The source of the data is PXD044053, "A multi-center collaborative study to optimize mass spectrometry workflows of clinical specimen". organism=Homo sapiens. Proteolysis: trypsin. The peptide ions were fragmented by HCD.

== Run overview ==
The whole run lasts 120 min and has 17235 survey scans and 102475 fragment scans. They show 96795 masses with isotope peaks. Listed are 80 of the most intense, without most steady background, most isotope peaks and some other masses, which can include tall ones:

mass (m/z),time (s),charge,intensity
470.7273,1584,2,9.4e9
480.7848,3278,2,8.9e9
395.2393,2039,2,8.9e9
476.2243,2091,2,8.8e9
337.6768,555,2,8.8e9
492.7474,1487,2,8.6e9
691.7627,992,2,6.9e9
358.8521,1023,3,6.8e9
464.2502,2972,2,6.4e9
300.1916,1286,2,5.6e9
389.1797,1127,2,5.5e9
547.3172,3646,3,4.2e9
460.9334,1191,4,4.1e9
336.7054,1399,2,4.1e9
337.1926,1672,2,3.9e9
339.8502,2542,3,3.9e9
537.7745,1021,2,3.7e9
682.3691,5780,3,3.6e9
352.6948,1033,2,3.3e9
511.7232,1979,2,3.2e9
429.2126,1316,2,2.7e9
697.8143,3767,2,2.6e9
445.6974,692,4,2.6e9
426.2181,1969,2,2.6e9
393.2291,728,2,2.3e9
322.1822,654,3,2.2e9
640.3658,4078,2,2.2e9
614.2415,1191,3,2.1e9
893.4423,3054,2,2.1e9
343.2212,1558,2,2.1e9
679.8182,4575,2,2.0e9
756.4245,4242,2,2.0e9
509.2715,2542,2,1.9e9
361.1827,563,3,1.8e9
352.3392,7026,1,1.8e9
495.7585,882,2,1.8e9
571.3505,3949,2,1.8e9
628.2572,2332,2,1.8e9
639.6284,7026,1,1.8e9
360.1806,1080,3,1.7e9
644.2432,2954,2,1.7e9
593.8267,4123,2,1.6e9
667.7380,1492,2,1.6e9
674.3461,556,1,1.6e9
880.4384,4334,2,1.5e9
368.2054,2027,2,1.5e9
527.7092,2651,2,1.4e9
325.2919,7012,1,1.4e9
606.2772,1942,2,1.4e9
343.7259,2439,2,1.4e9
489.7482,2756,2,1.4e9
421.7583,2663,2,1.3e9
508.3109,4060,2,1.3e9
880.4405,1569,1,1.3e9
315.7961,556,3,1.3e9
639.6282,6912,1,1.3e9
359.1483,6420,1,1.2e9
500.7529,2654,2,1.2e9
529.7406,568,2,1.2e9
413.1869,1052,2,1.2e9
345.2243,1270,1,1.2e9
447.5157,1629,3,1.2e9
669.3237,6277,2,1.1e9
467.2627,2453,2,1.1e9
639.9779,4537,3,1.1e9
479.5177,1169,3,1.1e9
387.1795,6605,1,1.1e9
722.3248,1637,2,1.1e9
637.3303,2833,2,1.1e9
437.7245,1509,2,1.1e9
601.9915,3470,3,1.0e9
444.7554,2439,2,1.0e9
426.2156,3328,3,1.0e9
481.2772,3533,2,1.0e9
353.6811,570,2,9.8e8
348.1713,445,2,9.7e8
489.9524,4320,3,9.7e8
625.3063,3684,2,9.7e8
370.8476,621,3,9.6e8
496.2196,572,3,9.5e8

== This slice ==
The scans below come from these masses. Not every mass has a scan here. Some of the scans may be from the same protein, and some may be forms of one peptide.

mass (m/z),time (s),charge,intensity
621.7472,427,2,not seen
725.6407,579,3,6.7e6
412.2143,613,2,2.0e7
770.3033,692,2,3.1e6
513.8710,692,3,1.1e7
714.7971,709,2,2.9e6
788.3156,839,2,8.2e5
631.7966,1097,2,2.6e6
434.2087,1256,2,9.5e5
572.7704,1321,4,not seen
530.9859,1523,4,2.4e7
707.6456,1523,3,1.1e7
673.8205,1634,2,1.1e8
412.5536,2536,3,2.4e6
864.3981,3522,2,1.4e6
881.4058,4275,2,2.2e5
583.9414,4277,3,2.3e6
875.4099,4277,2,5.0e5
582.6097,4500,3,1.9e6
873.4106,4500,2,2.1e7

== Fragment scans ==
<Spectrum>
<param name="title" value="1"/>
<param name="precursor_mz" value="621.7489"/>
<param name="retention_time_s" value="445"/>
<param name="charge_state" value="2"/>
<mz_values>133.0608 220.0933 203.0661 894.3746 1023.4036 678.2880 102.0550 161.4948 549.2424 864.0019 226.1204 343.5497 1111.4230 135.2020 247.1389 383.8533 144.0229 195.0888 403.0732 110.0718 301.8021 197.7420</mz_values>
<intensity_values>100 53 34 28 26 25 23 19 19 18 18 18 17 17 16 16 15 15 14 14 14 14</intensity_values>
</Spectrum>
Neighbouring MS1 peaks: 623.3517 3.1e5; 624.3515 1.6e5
Assigned peaks: 102.0550 [immonium E]; 110.0718 [immonium H]; 133.0608 [y1]; 195.0888 [b2]; 203.0661 [y2-NH3]; 220.0933 [y2]; 226.1204 [int(PQ)]; 549.2424 [b5]; 678.2880 [b6]; 1023.4036 [b9]
First choice: GHPQEESEESN
Conf.: high, 99%

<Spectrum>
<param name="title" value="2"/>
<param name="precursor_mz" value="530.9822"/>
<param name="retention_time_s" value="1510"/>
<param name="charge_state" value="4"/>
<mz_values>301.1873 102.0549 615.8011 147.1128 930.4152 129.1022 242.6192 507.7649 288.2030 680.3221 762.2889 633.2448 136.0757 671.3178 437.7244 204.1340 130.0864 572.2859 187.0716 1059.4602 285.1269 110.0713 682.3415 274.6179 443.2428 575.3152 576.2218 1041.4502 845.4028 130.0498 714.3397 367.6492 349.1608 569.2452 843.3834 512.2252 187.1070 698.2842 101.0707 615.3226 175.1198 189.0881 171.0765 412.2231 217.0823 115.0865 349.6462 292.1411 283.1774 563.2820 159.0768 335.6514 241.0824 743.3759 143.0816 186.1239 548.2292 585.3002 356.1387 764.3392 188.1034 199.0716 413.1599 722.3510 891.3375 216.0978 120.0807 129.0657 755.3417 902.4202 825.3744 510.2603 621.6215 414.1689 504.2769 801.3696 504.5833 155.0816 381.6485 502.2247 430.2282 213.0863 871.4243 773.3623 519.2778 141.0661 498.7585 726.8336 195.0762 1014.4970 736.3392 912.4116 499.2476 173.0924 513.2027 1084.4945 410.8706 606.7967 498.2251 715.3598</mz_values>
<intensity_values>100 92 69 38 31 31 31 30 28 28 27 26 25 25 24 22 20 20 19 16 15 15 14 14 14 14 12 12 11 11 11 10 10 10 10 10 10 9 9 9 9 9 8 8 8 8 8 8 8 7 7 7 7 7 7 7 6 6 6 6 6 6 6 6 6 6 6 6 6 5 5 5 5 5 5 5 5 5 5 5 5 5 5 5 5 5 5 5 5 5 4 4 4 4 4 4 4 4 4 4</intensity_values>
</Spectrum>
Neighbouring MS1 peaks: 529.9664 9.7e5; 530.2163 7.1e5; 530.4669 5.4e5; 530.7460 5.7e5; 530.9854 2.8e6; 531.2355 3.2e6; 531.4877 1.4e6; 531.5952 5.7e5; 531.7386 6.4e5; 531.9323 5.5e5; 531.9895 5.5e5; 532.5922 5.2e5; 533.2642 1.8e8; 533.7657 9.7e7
Assigned peaks: 102.0549 [immonium E]; 110.0713 [immonium H]; 129.1022 [y1-H2O]; 130.0864 [y1-NH3]; 136.0757 [immonium Y]; 147.1128 [y1]; 155.0816 [b2-CH4SO]; 159.0768 [int(GE-CO)]; 186.1239 [y2-H2O]; 187.0716 [int(GE)]; 187.1070 [y2-NH3]; 189.0881 [int(ES-CO)]; 199.0716 [int(ES-H2O)]; 204.1340 [y2]; 217.0823 [int(ES)]; 283.1774 [y3-H2O]; 292.1411 [b3-CH4SO]; 301.1873 [y3]; 349.1608 [b4-CH4SO]; 356.1387 [b3]; 381.6485 [b7++]; 410.8706 [y11+++]; 412.2231 [y4-H2O]; 413.1599 [b4]; 430.2282 [y4]; 443.2428 [y8++]; 498.7585 [y9-H2O++]; 499.2476 [y9-NH3++]; 507.7649 [y9++]; 512.2252 [b5-CH4SO]; 548.2292 [a5]; 563.2820 [y10-H2O++]; 569.2452 [b6-CH4SO]; 572.2859 [y10++]; 576.2218 [b5]; 606.7967 [y11-H2O++]; 615.8011 [y11++]; 633.2448 [b6]; 671.3178 [y12-H2O++]; 680.3221 [y12++]; 698.2842 [b7-CH4SO]; 762.2889 [b7]; 773.3623 [y14++]; 891.3375 [b8]
First choice: M(ox)AHGYGEESEEERGLEPGK
Conf.: fairly high, 90%
Looks chimeric with: ERESLQQM(ox)AEVTR, 3+, precursor 531.59. Ions: 175.1198 [y1]; 502.2247 [b4]; 504.2769 [y4]; 575.3152 [y5]; 722.3510 [y6]; 871.4243 [b7]

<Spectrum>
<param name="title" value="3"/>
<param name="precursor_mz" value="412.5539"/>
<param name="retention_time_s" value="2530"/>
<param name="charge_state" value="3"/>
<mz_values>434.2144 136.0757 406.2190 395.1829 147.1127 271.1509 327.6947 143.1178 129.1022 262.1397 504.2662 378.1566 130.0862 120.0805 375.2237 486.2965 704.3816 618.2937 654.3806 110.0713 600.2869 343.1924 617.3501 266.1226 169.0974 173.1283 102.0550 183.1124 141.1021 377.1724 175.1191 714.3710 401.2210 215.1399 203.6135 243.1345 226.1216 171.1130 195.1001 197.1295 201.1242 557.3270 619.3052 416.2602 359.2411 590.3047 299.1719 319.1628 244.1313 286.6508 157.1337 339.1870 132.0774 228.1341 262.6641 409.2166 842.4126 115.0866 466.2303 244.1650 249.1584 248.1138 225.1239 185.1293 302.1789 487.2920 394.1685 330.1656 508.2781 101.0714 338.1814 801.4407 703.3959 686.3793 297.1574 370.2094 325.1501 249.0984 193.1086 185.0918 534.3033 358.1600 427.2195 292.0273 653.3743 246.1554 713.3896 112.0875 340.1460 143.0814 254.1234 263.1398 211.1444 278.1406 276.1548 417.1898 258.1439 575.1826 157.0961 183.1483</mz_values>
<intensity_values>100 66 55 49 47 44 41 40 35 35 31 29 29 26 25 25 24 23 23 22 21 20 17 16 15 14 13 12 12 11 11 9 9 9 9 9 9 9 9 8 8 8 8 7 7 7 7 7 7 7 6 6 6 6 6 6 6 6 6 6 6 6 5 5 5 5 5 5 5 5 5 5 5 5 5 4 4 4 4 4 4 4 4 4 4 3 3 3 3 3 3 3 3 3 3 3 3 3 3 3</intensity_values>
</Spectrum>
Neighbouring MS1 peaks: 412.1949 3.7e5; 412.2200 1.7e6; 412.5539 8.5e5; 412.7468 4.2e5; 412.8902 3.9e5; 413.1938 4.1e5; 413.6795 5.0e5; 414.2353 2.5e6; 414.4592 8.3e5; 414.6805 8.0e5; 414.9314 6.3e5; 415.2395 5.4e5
Assigned peaks: 102.0550 [immonium E]; 112.0875 [immonium R-NH3]; 129.1022 [y1-H2O]; 130.0862 [y1-NH3]; 136.0757 [immonium Y]; 147.1127 [y1]; 157.0961 [int(PS-CO)]; 173.1283 [int(SL-CO)]; 183.1124 [int(SL-H2O)]; 185.0918 [int(PS)]; 201.1242 [int(SL)]; 215.1399 [int(LE-CO)]; 225.1239 [int(LE-H2O)]; 243.1345 [int(LE)]; 244.1313 [y2-H2O]; 254.1234 [b2-NH3]; 262.1397 [y2]; 271.1509 [b2]; 330.1656 [int(SLE)]; 358.1600 [int(ELD)]; 375.2237 [y3]; 401.2210 [y7++]; 406.2190 [precursor-H2O+++]; 417.1898 [b3-NH3]; 427.2195 [int(PSLE)]; 434.2144 [b3]; 504.2662 [y4]; 590.3047 [a5]; 600.2869 [b5-H2O]; 617.3501 [y5]; 618.2937 [b5]; 704.3816 [y6]; 801.4407 [y7]; 842.4126 [b7-H2O]
First choice: RNYPSLELDK picked at isotope +1
Conf.: high, 99%

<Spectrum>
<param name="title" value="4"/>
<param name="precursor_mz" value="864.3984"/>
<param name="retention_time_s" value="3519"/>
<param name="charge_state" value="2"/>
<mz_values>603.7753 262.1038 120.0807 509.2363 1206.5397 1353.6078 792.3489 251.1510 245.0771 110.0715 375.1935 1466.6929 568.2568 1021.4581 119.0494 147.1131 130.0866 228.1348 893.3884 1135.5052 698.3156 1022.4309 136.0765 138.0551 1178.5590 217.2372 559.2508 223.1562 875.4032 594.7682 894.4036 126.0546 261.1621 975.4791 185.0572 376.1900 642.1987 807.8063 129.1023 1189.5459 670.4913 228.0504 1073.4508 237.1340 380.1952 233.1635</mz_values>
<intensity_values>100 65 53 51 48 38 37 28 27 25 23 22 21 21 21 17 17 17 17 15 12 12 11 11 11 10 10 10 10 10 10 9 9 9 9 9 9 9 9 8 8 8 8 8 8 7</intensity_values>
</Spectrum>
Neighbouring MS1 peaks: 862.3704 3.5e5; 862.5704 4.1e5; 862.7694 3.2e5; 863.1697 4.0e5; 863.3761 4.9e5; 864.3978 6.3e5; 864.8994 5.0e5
Assigned peaks: 110.0715 [immonium H]; 120.0807 [immonium F]; 223.1562 [a2]; 228.1348 [int(LN)]; 233.1635 [int(FL-CO)]; 245.0771 [y2-NH3]; 251.1510 [b2]; 261.1621 [int(FL)]; 262.1038 [y2]; 375.1935 [y3]; 380.1952 [b3]; 509.2363 [b4]; 559.2508 [b10-H2O++]; 568.2568 [b10++]; 594.7682 [b11-H2O++]; 603.7753 [b11++]; 792.3489 [b7]; 1021.4581 [b9]; 1135.5052 [b10]; 1206.5397 [b11]; 1353.6078 [b12]; 1466.6929 [b13]
First choice: HLEEPGETQNAFLNE
Conf.: high, 99%

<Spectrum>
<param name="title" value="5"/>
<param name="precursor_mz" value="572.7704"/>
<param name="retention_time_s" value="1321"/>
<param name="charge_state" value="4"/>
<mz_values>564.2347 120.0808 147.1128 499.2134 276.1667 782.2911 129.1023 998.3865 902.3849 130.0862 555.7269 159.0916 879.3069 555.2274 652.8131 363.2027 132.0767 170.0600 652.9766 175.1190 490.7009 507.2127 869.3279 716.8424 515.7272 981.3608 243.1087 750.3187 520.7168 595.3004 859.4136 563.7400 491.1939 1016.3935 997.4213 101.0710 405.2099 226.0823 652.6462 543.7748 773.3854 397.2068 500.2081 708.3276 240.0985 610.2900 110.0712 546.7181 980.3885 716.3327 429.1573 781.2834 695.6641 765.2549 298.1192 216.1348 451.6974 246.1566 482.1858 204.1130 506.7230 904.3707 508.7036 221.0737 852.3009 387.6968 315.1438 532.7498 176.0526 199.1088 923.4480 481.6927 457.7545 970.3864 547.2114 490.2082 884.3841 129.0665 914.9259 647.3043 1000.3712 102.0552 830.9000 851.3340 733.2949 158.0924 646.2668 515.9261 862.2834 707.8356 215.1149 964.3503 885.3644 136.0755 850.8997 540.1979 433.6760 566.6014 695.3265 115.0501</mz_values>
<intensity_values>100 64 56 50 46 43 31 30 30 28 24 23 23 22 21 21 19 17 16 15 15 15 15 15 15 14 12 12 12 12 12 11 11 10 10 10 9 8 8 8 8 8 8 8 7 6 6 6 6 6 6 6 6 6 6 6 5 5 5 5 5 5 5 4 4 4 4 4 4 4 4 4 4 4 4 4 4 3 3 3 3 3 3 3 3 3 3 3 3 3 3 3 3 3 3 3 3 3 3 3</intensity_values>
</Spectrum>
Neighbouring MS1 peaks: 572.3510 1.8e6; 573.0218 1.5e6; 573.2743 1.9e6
Assigned peaks: 101.0710 [immonium Q]; 102.0552 [immonium E]; 158.0924 [y1-NH3]; 159.0916 [immonium W]; 175.1190 [y1]; 246.1566 [y2]; 298.1192 [b2-NH3]; 315.1438 [b2]; 387.6968 [y6++]; 397.2068 [y9+++]; 515.9261 [y12+++]; 595.3004 [y9++]; 652.8131 [y10++]; 707.8356 [y11-H2O++]; 708.3276 [y11-NH3++]; 716.8424 [y11++]; 773.3854 [y12++]; 830.9000 [y13++]; 850.8997 [y14-NH3++]; 859.4136 [y14++]; 914.9259 [y15-NH3++]; 923.4480 [y15++]
First choice: WQQQGDLQDTK(cam)ENREEAR
Conf.: very low, 35%
Could also be: anything else, medium, 65%

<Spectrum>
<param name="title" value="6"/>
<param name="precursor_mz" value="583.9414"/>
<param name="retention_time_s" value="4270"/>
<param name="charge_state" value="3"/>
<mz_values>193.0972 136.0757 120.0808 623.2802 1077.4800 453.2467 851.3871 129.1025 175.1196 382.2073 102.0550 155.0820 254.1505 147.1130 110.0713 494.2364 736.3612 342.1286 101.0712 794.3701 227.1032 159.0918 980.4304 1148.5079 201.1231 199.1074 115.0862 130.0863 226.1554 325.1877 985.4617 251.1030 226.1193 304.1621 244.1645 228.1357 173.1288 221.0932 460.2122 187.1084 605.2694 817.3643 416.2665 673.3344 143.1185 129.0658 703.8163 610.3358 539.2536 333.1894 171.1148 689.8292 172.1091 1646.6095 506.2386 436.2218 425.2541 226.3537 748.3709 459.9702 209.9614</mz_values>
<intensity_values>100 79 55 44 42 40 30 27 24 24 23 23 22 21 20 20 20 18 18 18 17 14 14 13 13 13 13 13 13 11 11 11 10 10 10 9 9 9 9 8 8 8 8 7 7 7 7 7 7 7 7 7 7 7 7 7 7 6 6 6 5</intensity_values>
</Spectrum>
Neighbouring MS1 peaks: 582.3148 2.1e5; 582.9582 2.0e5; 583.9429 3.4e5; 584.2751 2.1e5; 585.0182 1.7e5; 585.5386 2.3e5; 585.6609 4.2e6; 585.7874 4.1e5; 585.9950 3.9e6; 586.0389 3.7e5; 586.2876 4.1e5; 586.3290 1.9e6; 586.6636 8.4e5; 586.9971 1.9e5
Assigned peaks: 101.0712 [immonium Q]; 102.0550 [immonium E]; 136.0757 [immonium Y]; 155.0820 [int(PG)]; 159.0918 [immonium W]; 175.1196 [y1]; 193.0972 [a2]; 199.1074 [int(PE-CO)]; 221.0932 [b2]; 227.1032 [int(PE)]; 228.1357 [int(VQ)]; 254.1505 [int(PGV)]; 304.1621 [y2]; 342.1286 [int(PED)]; 382.2073 [int(PGVQ)]; 453.2467 [int(PGVQA)]; 494.2364 [y3]; 539.2536 [y8++]; 605.2694 [y4-H2O]; 623.2802 [y4]; 673.3344 [b7]; 736.3612 [y5]; 851.3871 [y6]; 980.4304 [y7]; 1077.4800 [y8]; 1148.5079 [y9]
First choice: GYPGVQAPEDLEW(kyn)ER
Conf.: fairly high, 90%

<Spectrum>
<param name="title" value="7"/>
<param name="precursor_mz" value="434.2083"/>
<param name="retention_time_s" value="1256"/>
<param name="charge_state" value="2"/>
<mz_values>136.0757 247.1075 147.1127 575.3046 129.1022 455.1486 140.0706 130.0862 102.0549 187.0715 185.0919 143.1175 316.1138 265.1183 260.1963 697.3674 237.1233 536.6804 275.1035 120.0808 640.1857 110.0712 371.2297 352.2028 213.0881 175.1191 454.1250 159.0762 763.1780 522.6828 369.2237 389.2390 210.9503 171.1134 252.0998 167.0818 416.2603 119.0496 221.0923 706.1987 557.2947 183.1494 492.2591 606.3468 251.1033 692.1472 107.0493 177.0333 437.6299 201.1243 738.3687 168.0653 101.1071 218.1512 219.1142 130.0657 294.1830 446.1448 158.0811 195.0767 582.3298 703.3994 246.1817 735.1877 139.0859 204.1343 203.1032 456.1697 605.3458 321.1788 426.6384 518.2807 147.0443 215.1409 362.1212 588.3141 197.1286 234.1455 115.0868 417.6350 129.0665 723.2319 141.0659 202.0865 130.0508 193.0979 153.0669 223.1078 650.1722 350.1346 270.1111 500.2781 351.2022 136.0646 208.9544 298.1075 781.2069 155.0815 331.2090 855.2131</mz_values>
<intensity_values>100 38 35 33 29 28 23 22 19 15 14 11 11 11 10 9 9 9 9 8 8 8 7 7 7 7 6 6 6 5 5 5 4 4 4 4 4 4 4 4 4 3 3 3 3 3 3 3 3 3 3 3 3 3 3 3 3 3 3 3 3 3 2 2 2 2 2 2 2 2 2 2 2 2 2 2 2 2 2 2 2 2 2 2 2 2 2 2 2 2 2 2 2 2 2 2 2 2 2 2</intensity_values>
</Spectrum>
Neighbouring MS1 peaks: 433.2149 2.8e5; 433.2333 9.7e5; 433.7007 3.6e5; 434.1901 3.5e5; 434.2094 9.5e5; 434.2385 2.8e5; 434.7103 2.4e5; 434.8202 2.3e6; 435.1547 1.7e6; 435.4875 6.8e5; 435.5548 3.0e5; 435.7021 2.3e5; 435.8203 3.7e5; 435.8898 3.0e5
Assigned peaks: 101.1071 [immonium K]; 102.0549 [a1]; 129.1022 [y1-H2O]; 130.0862 [y1-NH3]; 136.0757 [immonium Y]; 147.1127 [y1]; 260.1963 [y2]; 265.1183 [a2]; 275.1035 [b2-H2O]; 316.1138 [int(GEE)]; 350.1346 [b3]; 371.2297 [y3-H2O]; 389.2390 [y3]; 518.2807 [y4]; 557.2947 [y5-H2O]; 575.3046 [y5]; 738.3687 [y6]
First choice: EYGEEIK
Conf.: high, 99%

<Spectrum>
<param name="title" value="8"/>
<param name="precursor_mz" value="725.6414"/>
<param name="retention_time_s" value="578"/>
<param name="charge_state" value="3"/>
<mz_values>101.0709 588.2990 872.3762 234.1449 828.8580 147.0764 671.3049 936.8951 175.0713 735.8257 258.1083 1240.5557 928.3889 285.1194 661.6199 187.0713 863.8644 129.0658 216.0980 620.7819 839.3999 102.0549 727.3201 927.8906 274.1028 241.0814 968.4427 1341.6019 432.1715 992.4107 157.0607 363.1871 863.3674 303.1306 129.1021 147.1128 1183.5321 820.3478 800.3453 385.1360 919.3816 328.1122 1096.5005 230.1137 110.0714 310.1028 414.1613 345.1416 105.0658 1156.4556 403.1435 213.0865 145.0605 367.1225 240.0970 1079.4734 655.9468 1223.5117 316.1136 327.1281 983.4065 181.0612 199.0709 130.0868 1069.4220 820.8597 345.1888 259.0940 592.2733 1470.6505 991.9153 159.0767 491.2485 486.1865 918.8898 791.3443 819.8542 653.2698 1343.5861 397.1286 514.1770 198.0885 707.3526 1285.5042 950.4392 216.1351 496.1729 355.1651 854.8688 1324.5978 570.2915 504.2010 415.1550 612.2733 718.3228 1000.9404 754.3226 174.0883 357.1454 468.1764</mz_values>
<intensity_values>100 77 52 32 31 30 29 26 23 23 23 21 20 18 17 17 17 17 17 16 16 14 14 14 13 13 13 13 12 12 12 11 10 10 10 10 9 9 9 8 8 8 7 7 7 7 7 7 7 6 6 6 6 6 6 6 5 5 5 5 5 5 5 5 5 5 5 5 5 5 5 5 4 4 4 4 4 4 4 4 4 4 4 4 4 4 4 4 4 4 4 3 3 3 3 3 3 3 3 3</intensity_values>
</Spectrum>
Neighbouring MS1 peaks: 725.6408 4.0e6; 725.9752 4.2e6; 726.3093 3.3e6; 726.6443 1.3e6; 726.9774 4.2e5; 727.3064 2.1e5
Assigned peaks: 101.0709 [immonium Q]; 102.0549 [immonium E]; 110.0714 [immonium H]; 129.1021 [y1-H2O]; 130.0868 [y1-NH3]; 145.0605 [int(SG)]; 147.0764 [a2]; 147.1128 [y1]; 157.0607 [b2-H2O]; 159.0767 [int(TG)]; 175.0713 [b2]; 187.0713 [int(GE)]; 198.0885 [int(SQ-H2O)]; 216.0980 [int(SQ)]; 216.1351 [y2-H2O]; 230.1137 [int(QE-CO)]; 234.1449 [y2]; 240.0970 [int(QE-H2O)]; 241.0814 [int(EE-H2O)]; 258.1083 [int(QE)]; 259.0940 [int(EE)]; 274.1028 [int(ESG)]; 285.1194 [b3-H2O]; 303.1306 [b3]; 316.1136 [int(GEE)]; 327.1281 [int(SQE-H2O)]; 345.1416 [int(SQE)]; 363.1871 [y3]; 403.1435 [int(ESGE)]; 414.1613 [b4-H2O]; 432.1715 [b4]; 491.2485 [y4]; 570.2915 [y5-H2O]; 588.2990 [y5]; 592.2733 [y10++]; 612.2733 [y11-NH3++]; 620.7819 [y11++]; 671.3049 [y12++]; 707.3526 [y6-H2O]; 727.3201 [y13-NH3++]; 735.8257 [y13++]; 791.3443 [y14-H2O++]; 800.3453 [y14++]; 819.8542 [y15-H2O++]; 820.3478 [y15-NH3++]; 828.8580 [y15++]; 839.3999 [y7]; 863.3674 [y16-H2O++]; 863.8644 [y16-NH3++]; 872.3762 [y16++]; 927.8906 [y17-H2O++]; 928.3889 [y17-NH3++]; 936.8951 [y17++]; 950.4392 [y8-H2O]; 968.4427 [y8]; 991.9153 [y18-H2O++]; 992.4107 [y18-NH3++]; 1079.4734 [y9-NH3]; 1096.5005 [y9]; 1183.5321 [y10]; 1240.5557 [y11]; 1341.6019 [y12]; 1470.6505 [y13]
First choice: SSQESGEETGSQENHPQESK
Conf.: high, 99%

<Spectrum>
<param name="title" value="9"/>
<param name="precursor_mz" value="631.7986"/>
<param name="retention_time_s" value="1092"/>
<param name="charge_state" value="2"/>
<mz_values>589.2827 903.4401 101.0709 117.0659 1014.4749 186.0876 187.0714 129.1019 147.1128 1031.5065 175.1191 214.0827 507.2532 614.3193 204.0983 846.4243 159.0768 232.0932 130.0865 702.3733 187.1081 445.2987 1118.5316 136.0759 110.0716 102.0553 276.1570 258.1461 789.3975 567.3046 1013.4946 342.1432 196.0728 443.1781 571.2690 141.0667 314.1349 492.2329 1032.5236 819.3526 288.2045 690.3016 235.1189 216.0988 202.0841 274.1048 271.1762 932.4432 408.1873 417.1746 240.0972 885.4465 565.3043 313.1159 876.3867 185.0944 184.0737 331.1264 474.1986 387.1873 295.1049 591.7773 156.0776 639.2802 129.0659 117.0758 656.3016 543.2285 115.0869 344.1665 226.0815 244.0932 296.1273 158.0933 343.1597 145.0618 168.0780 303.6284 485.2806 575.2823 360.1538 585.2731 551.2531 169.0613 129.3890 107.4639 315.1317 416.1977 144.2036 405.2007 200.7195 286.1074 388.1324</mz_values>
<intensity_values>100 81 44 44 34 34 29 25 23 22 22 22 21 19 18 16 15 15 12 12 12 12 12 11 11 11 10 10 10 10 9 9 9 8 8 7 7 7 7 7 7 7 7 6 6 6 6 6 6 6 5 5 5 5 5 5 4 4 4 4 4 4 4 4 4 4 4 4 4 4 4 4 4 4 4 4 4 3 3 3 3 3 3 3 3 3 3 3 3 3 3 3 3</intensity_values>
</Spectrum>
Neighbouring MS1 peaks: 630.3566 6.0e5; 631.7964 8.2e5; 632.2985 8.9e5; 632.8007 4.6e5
Assigned peaks: 101.0709 [immonium Q]; 102.0553 [immonium E]; 117.0659 [a1]; 129.1019 [y1-H2O]; 130.0865 [y1-NH3]; 145.0618 [b1]; 147.1128 [y1]; 158.0933 [int(QG-CO)]; 184.0737 [int(GGS-H2O)]; 185.0944 [int(PS)]; 186.0876 [int(QG)]; 202.0841 [int(GGS)]; 204.0983 [a2]; 214.0827 [b2-H2O]; 216.0988 [int(SQ)]; 232.0932 [b2]; 258.1461 [y2-H2O]; 276.1570 [y2]; 296.1273 [int(PSE-H2O)]; 314.1349 [int(PSE)]; 342.1432 [b3-H2O]; 360.1538 [b3]; 387.1873 [y3-H2O]; 405.2007 [y3]; 417.1746 [b4]; 443.1781 [int(PSEE)]; 474.1986 [b5]; 492.2329 [y4]; 507.2532 [y10-H2O++]; 543.2285 [b6-H2O]; 551.2531 [y11-NH3++]; 571.2690 [y5-H2O]; 589.2827 [y5]; 656.3016 [b7-H2O]; 702.3733 [y6]; 789.3975 [y7]; 846.4243 [y8]; 885.4465 [y9-H2O]; 903.4401 [y9]; 1013.4946 [y10-H2O]; 1014.4749 [y10-NH3]; 1031.5065 [y10]; 1118.5316 [y11]
First choice: (cam)-SSQGGSLPSEEK
Conf.: fairly high, 85%
Could also be: anything else, very low, 15%

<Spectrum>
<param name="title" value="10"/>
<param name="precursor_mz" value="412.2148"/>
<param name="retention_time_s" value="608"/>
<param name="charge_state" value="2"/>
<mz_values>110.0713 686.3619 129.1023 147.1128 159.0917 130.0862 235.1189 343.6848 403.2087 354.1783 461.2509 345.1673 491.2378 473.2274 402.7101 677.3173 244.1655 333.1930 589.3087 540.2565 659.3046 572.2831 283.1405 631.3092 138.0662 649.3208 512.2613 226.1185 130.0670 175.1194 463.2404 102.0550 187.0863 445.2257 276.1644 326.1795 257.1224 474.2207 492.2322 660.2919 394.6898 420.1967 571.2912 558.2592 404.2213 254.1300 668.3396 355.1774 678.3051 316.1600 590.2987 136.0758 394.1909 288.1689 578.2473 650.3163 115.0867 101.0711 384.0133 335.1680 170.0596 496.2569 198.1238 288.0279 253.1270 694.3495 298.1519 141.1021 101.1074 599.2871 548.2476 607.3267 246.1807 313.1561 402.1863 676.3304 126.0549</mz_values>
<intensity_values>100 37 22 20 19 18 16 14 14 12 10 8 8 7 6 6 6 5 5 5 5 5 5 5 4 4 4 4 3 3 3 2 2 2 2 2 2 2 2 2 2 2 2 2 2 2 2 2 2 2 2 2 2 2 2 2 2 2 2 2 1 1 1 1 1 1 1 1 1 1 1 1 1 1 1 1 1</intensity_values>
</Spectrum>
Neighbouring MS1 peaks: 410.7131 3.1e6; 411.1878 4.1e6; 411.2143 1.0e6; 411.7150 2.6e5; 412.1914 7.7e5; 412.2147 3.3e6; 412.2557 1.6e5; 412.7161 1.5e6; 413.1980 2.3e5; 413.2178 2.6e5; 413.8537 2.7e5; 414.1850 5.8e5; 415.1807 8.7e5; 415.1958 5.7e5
Assigned peaks: 101.0711 [immonium Q]; 101.1074 [immonium K]; 110.0713 [immonium H]; 129.1023 [y1-H2O]; 130.0862 [y1-NH3]; 147.1128 [y1]; 159.0917 [immonium W]; 198.1238 [int(PQ-CO)]; 226.1185 [int(PQ)]; 235.1189 [b2]; 257.1224 [int(QGA)]; 283.1405 [int(PQG)]; 333.1930 [y2]; 335.1680 [y6-NH3++]; 343.6848 [y6++]; 345.1673 [b3-H2O]; 354.1783 [int(PQGA)]; 402.1863 [b4-H2O]; 403.2087 [precursor-H2O++]; 420.1967 [b4]; 461.2509 [y4]; 463.2404 [a5]; 473.2274 [b5-H2O]; 491.2378 [b5]; 540.2565 [int(PQGAW)]; 572.2831 [y5-NH3]; 589.3087 [y5]; 649.3208 [a6]; 659.3046 [b6-H2O]; 660.2919 [b6-NH3]; 677.3173 [b6]; 686.3619 [y6]
First choice: HPQGAWK
Conf.: high, 99%

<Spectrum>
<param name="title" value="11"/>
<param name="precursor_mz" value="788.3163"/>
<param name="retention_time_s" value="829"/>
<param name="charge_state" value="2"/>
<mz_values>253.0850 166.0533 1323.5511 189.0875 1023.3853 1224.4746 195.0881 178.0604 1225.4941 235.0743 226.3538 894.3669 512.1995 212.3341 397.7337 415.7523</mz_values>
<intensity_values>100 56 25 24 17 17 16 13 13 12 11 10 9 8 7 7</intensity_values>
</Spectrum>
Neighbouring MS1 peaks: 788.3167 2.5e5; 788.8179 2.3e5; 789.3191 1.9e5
Assigned peaks: 166.0533 [y1]; 189.0875 [y2-CH4SO]; 195.0881 [b2]; 235.0743 [y2-H2O]; 253.0850 [y2]; 512.1995 [b9++]; 894.3669 [b8]; 1023.3853 [b9]; 1224.4746 [b11]; 1323.5511 [b12]
First choice: GHPQEESEESNVSM(ox)
Conf.: fairly high, 90%

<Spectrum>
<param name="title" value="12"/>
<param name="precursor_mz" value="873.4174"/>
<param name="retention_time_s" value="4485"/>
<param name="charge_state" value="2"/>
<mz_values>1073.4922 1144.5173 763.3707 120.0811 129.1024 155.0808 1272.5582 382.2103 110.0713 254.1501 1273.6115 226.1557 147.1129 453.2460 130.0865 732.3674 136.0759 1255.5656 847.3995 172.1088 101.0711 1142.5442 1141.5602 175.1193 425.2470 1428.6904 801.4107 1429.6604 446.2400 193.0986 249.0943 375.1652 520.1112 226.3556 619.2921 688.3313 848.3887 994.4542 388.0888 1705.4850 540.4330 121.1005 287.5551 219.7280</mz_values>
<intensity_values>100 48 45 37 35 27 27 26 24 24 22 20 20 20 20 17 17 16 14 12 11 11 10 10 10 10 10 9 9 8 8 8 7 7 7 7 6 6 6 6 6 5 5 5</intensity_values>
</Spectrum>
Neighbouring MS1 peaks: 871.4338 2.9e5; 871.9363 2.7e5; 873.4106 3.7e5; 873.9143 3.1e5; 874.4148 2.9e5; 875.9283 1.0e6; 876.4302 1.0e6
Against scan 6, this peptide measures about 3.98 Da lighter. The peaks in common include that scan's y1. Shifted by that mass: that scan's y4 to 619.2921, y5 to 732.3674, y6 to 847.3995, y8 to 1073.4922, y9 to 1144.5173.
Assigned peaks: 101.0711 [immonium Q]; 136.0759 [immonium Y]; 175.1193 [y1]; 193.0986 [a2]; 254.1501 [int(PGV)]; 375.1652 [b4]; 382.2103 [int(PGVQ)]; 453.2460 [int(PGVQA)]; 619.2921 [y4]; 732.3674 [y5]; 763.3707 [y13++]; 847.3995 [y6]; 1073.4922 [y8]; 1144.5173 [y9]; 1255.5656 [y10-NH3]; 1428.6904 [y12]
First choice: GYPGVQAPEDLEWER
Conf.: fairly high, 90%

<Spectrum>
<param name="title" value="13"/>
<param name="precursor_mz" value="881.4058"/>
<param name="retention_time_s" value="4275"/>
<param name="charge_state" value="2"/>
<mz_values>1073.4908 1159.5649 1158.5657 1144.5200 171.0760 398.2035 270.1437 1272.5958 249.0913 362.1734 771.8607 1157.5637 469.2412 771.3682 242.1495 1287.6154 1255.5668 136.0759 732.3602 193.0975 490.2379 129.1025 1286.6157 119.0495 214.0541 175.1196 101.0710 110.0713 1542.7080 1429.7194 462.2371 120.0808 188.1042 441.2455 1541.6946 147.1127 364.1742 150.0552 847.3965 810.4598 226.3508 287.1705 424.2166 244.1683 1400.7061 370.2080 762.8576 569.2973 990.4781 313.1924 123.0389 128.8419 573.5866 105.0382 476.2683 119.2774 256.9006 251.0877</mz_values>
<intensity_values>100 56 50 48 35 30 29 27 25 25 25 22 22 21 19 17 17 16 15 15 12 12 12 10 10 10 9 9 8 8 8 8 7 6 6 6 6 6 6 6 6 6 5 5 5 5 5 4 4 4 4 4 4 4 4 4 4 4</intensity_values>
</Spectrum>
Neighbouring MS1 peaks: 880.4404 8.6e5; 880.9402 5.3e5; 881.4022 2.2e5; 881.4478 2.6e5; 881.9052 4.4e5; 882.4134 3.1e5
Compared with scan 12, the neutral mass is about 15.98 Da heavier. Recurring here: that scan's y1, y5, y6, y8 and y9. Moved by the same mass, divided by the ion's charge: that scan's y13++ to 771.3682.
Assigned peaks: 101.0710 [immonium Q]; 136.0759 [immonium Y]; 175.1196 [y1]; 193.0975 [a2]; 270.1437 [int(P(ox)GV)]; 398.2035 [int(P(ox)GVQ)]; 462.2371 [a5]; 469.2412 [int(P(ox)GVQA)]; 490.2379 [b5]; 732.3602 [y5]; 762.8576 [y13-NH3++]; 771.3682 [y13++]; 847.3965 [y6]; 1073.4908 [y8]; 1144.5200 [y9]; 1255.5668 [b12-NH3]; 1272.5958 [b12]; 1541.6946 [y13]; 1542.7080 [y13 isotope]
First choice: GYP(ox)GVQAPEDLEWER
Conf.: medium, 70%
Could also be: anything else, very low, 30%

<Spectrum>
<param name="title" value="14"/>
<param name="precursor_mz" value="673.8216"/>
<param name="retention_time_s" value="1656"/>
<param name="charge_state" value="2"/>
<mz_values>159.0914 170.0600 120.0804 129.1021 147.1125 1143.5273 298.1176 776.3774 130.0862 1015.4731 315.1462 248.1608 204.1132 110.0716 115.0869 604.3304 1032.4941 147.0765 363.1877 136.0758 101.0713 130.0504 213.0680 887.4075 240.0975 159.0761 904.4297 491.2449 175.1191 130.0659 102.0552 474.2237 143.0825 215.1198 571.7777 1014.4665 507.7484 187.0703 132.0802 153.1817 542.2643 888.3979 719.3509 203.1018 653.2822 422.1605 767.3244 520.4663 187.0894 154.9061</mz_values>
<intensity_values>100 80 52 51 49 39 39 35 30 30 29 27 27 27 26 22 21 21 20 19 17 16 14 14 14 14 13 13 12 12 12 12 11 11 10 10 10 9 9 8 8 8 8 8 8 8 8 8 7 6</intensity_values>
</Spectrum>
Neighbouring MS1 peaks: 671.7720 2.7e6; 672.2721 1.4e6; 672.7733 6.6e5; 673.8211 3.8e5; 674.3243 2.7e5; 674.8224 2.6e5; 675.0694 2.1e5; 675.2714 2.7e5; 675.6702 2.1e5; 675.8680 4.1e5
Assigned peaks: 101.0713 [immonium Q]; 129.1021 [y1-H2O]; 130.0862 [y1-NH3]; 147.1125 [y1]; 159.0914 [immonium W]; 248.1608 [y2]; 298.1176 [b2-NH3]; 315.1462 [b2]; 363.1877 [y3]; 474.2237 [y4-NH3]; 491.2449 [y4]; 507.7484 [y9-H2O++]; 571.7777 [y10-H2O++]; 604.3304 [y5]; 719.3509 [y6]; 776.3774 [y7]; 887.4075 [y8-NH3]; 904.4297 [y8]; 1015.4731 [y9-NH3]; 1032.4941 [y9]; 1143.5273 [y10-NH3]
First choice: WQQQGDLQDTK
Conf.: high, 99%

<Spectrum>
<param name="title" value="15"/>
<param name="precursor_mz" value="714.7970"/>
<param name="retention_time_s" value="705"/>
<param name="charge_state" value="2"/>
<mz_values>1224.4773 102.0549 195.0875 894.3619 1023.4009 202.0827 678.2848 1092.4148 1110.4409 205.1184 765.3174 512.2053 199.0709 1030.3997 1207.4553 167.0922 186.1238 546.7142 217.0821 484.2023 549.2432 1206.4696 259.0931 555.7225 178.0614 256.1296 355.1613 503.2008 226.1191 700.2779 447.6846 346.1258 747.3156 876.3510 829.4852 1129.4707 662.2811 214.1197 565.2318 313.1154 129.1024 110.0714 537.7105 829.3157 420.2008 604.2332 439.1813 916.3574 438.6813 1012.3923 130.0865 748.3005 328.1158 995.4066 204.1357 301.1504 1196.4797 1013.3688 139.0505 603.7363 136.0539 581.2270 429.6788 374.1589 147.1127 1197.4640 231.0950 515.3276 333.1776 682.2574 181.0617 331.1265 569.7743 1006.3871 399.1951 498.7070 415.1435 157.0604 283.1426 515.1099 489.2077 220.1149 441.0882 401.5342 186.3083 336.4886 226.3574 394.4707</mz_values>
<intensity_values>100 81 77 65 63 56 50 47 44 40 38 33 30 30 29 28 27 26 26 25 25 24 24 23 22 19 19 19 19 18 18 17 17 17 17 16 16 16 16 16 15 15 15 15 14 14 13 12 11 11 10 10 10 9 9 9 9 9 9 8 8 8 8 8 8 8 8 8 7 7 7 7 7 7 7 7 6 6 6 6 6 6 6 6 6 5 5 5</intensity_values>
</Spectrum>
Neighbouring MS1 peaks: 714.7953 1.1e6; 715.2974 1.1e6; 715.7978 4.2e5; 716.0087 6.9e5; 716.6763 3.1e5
Compared with scan 1, this peptide measures about 186.10 Da heavier. The peaks in common include that scan's b2, b5, b6 and b9.
Assigned peaks: 102.0549 [immonium E]; 110.0714 [immonium H]; 167.0922 [a2]; 186.1238 [int(NV-CO)]; 195.0875 [b2]; 199.0709 [int(ES-H2O)]; 202.0827 [int(SN)]; 205.1184 [y2]; 214.1197 [int(NV)]; 217.0821 [int(ES)]; 226.1191 [int(PQ)]; 259.0931 [int(EE)]; 301.1504 [y3-H2O]; 313.1154 [int(ESN-H2O)]; 328.1158 [int(EES-H2O)]; 331.1265 [int(ESN)]; 346.1258 [int(EES)]; 355.1613 [int(PQE)]; 374.1589 [b7-H2O++]; 420.2008 [b4]; 438.6813 [b8-H2O++]; 439.1813 [b8-H2O++ isotope]; 447.6846 [b8++]; 484.2023 [int(PQEE)]; 503.2008 [b9-H2O++]; 512.2053 [b9++]; 546.7142 [b10-H2O++]; 549.2432 [b5]; 555.7225 [b10++]; 603.7363 [b11-H2O++]; 604.2332 [b11-NH3++]; 662.2811 [b12++]; 678.2848 [b6]; 700.2779 [int(PQEESE)]; 747.3156 [b7-H2O]; 765.3174 [b7]; 876.3510 [b8-H2O]; 894.3619 [b8]; 995.4066 [a9]; 1006.3871 [b9-NH3]; 1023.4009 [b9]; 1092.4148 [b10-H2O]; 1110.4409 [b10]; 1196.4797 [a11]; 1206.4696 [b11-H2O]; 1207.4553 [b11-NH3]; 1224.4773 [b11]
First choice: GHPQEESEESNVS
Conf.: high, 99%

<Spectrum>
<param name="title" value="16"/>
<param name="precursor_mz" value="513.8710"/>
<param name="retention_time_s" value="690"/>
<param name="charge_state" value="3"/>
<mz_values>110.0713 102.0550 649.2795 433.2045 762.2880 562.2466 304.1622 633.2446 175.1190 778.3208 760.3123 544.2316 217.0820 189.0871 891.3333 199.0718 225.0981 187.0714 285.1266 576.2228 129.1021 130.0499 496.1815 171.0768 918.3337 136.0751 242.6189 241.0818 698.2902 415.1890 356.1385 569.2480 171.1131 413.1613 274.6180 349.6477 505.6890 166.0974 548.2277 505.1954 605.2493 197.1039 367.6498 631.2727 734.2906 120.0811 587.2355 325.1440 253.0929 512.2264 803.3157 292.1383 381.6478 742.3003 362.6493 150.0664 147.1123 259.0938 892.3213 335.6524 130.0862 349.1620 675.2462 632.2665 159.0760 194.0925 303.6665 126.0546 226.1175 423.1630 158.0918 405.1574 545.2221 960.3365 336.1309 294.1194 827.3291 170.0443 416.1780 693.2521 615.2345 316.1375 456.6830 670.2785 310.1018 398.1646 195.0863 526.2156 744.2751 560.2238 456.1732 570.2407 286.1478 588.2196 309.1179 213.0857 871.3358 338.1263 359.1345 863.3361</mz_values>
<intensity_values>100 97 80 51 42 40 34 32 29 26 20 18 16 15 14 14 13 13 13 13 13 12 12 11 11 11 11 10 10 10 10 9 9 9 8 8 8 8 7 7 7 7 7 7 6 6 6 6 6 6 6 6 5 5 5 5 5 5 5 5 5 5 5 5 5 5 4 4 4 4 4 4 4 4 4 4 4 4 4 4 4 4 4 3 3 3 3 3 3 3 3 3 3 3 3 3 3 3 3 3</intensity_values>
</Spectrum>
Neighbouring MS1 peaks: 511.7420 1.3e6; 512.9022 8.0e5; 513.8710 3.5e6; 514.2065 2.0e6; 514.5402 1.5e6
Against scan 2, this peptide measures about 581.31 Da lighter. Recurring here: that scan's b3, b4, b5, b6, b7, b7++ and b8. Moved by the same mass, divided by the ion's charge: scan 2's y11++ to 325.1440 (y5++ here).
Assigned peaks: 102.0550 [immonium E]; 110.0713 [immonium H]; 136.0751 [immonium Y]; 158.0918 [y1-NH3]; 159.0760 [int(GE-CO)]; 175.1190 [y1]; 187.0714 [int(GE)]; 189.0871 [int(ES-CO)]; 195.0863 [int(HG)]; 199.0718 [int(ES-H2O)]; 217.0820 [int(ES)]; 241.0818 [int(EE-H2O)]; 259.0938 [int(EE)]; 286.1478 [y2-H2O]; 292.1383 [b3-CH4SO]; 304.1622 [y2]; 316.1375 [y5-H2O++]; 325.1440 [y5++]; 338.1263 [b3-H2O]; 349.1620 [b4-CH4SO]; 356.1385 [b3]; 381.6478 [b7++]; 413.1613 [b4]; 416.1780 [y3-NH3]; 433.2045 [y3]; 512.2264 [b5-CH4SO]; 544.2316 [y4-H2O]; 545.2221 [y4-NH3]; 548.2277 [a5]; 562.2466 [y4]; 569.2480 [b6-CH4SO]; 576.2228 [b5]; 605.2493 [a6]; 615.2345 [b6-H2O]; 631.2727 [y5-H2O]; 633.2446 [b6]; 649.2795 [y5]; 698.2902 [b7-CH4SO]; 734.2906 [a7]; 744.2751 [b7-H2O]; 760.3123 [y6-H2O]; 762.2880 [b7]; 778.3208 [y6]; 827.3291 [b8-CH4SO]; 863.3361 [a8]; 891.3333 [b8]
First choice: M(ox)AHGYGEESEEER
Conf.: high, 99%

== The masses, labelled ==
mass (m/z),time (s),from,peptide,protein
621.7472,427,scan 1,GHPQEESEESN,CHGB
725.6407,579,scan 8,SSQESGEETGSQENHPQESK,CHGB
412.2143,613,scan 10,HPQGAWK,CHGB
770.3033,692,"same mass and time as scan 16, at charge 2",M(ox)AHGYGEESEEER,CHGB
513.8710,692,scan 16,M(ox)AHGYGEESEEER,CHGB
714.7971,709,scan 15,GHPQEESEESNVS,CHGB
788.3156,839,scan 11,GHPQEESEESNVSM(ox),CHGB
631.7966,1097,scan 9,(cam)-SSQGGSLPSEEK,CHGB
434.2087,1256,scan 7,EYGEEIK,CHGB
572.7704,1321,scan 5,WQQQGDLQDTK(cam)ENREEAR (only a guess),"CHGB, if the peptide is right"
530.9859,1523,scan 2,M(ox)AHGYGEESEEERGLEPGK,CHGB
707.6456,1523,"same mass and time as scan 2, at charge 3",M(ox)AHGYGEESEEERGLEPGK,CHGB
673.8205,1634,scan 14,WQQQGDLQDTK,CHGB
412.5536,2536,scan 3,RNYPSLELDK picked at isotope +1,CHGB
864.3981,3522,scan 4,HLEEPGETQNAFLNE,CHGB
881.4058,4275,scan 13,GYP(ox)GVQAPEDLEWER (uncertain),"CHGB, if the peptide is right"
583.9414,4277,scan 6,GYPGVQAPEDLEW(kyn)ER,CHGB
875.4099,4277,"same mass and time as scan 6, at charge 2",GYPGVQAPEDLEW(kyn)ER,CHGB
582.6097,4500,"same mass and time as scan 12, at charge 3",GYPGVQAPEDLEWER,CHGB
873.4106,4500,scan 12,GYPGVQAPEDLEWER,CHGB

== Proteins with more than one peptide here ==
- Scans 1, 2, 3, 4, 6, 7, 8, 9, 10, 11, 12, 14, 15 and 16: 13 peptides of Secretogranin-1 (CHGB, P05060). These scans cover residues 187-201, 235-254, 293-318, 340-361, 387-415, 459-465 and 483-493 of its 677 residues. Scans 5 and 13 may belong here too.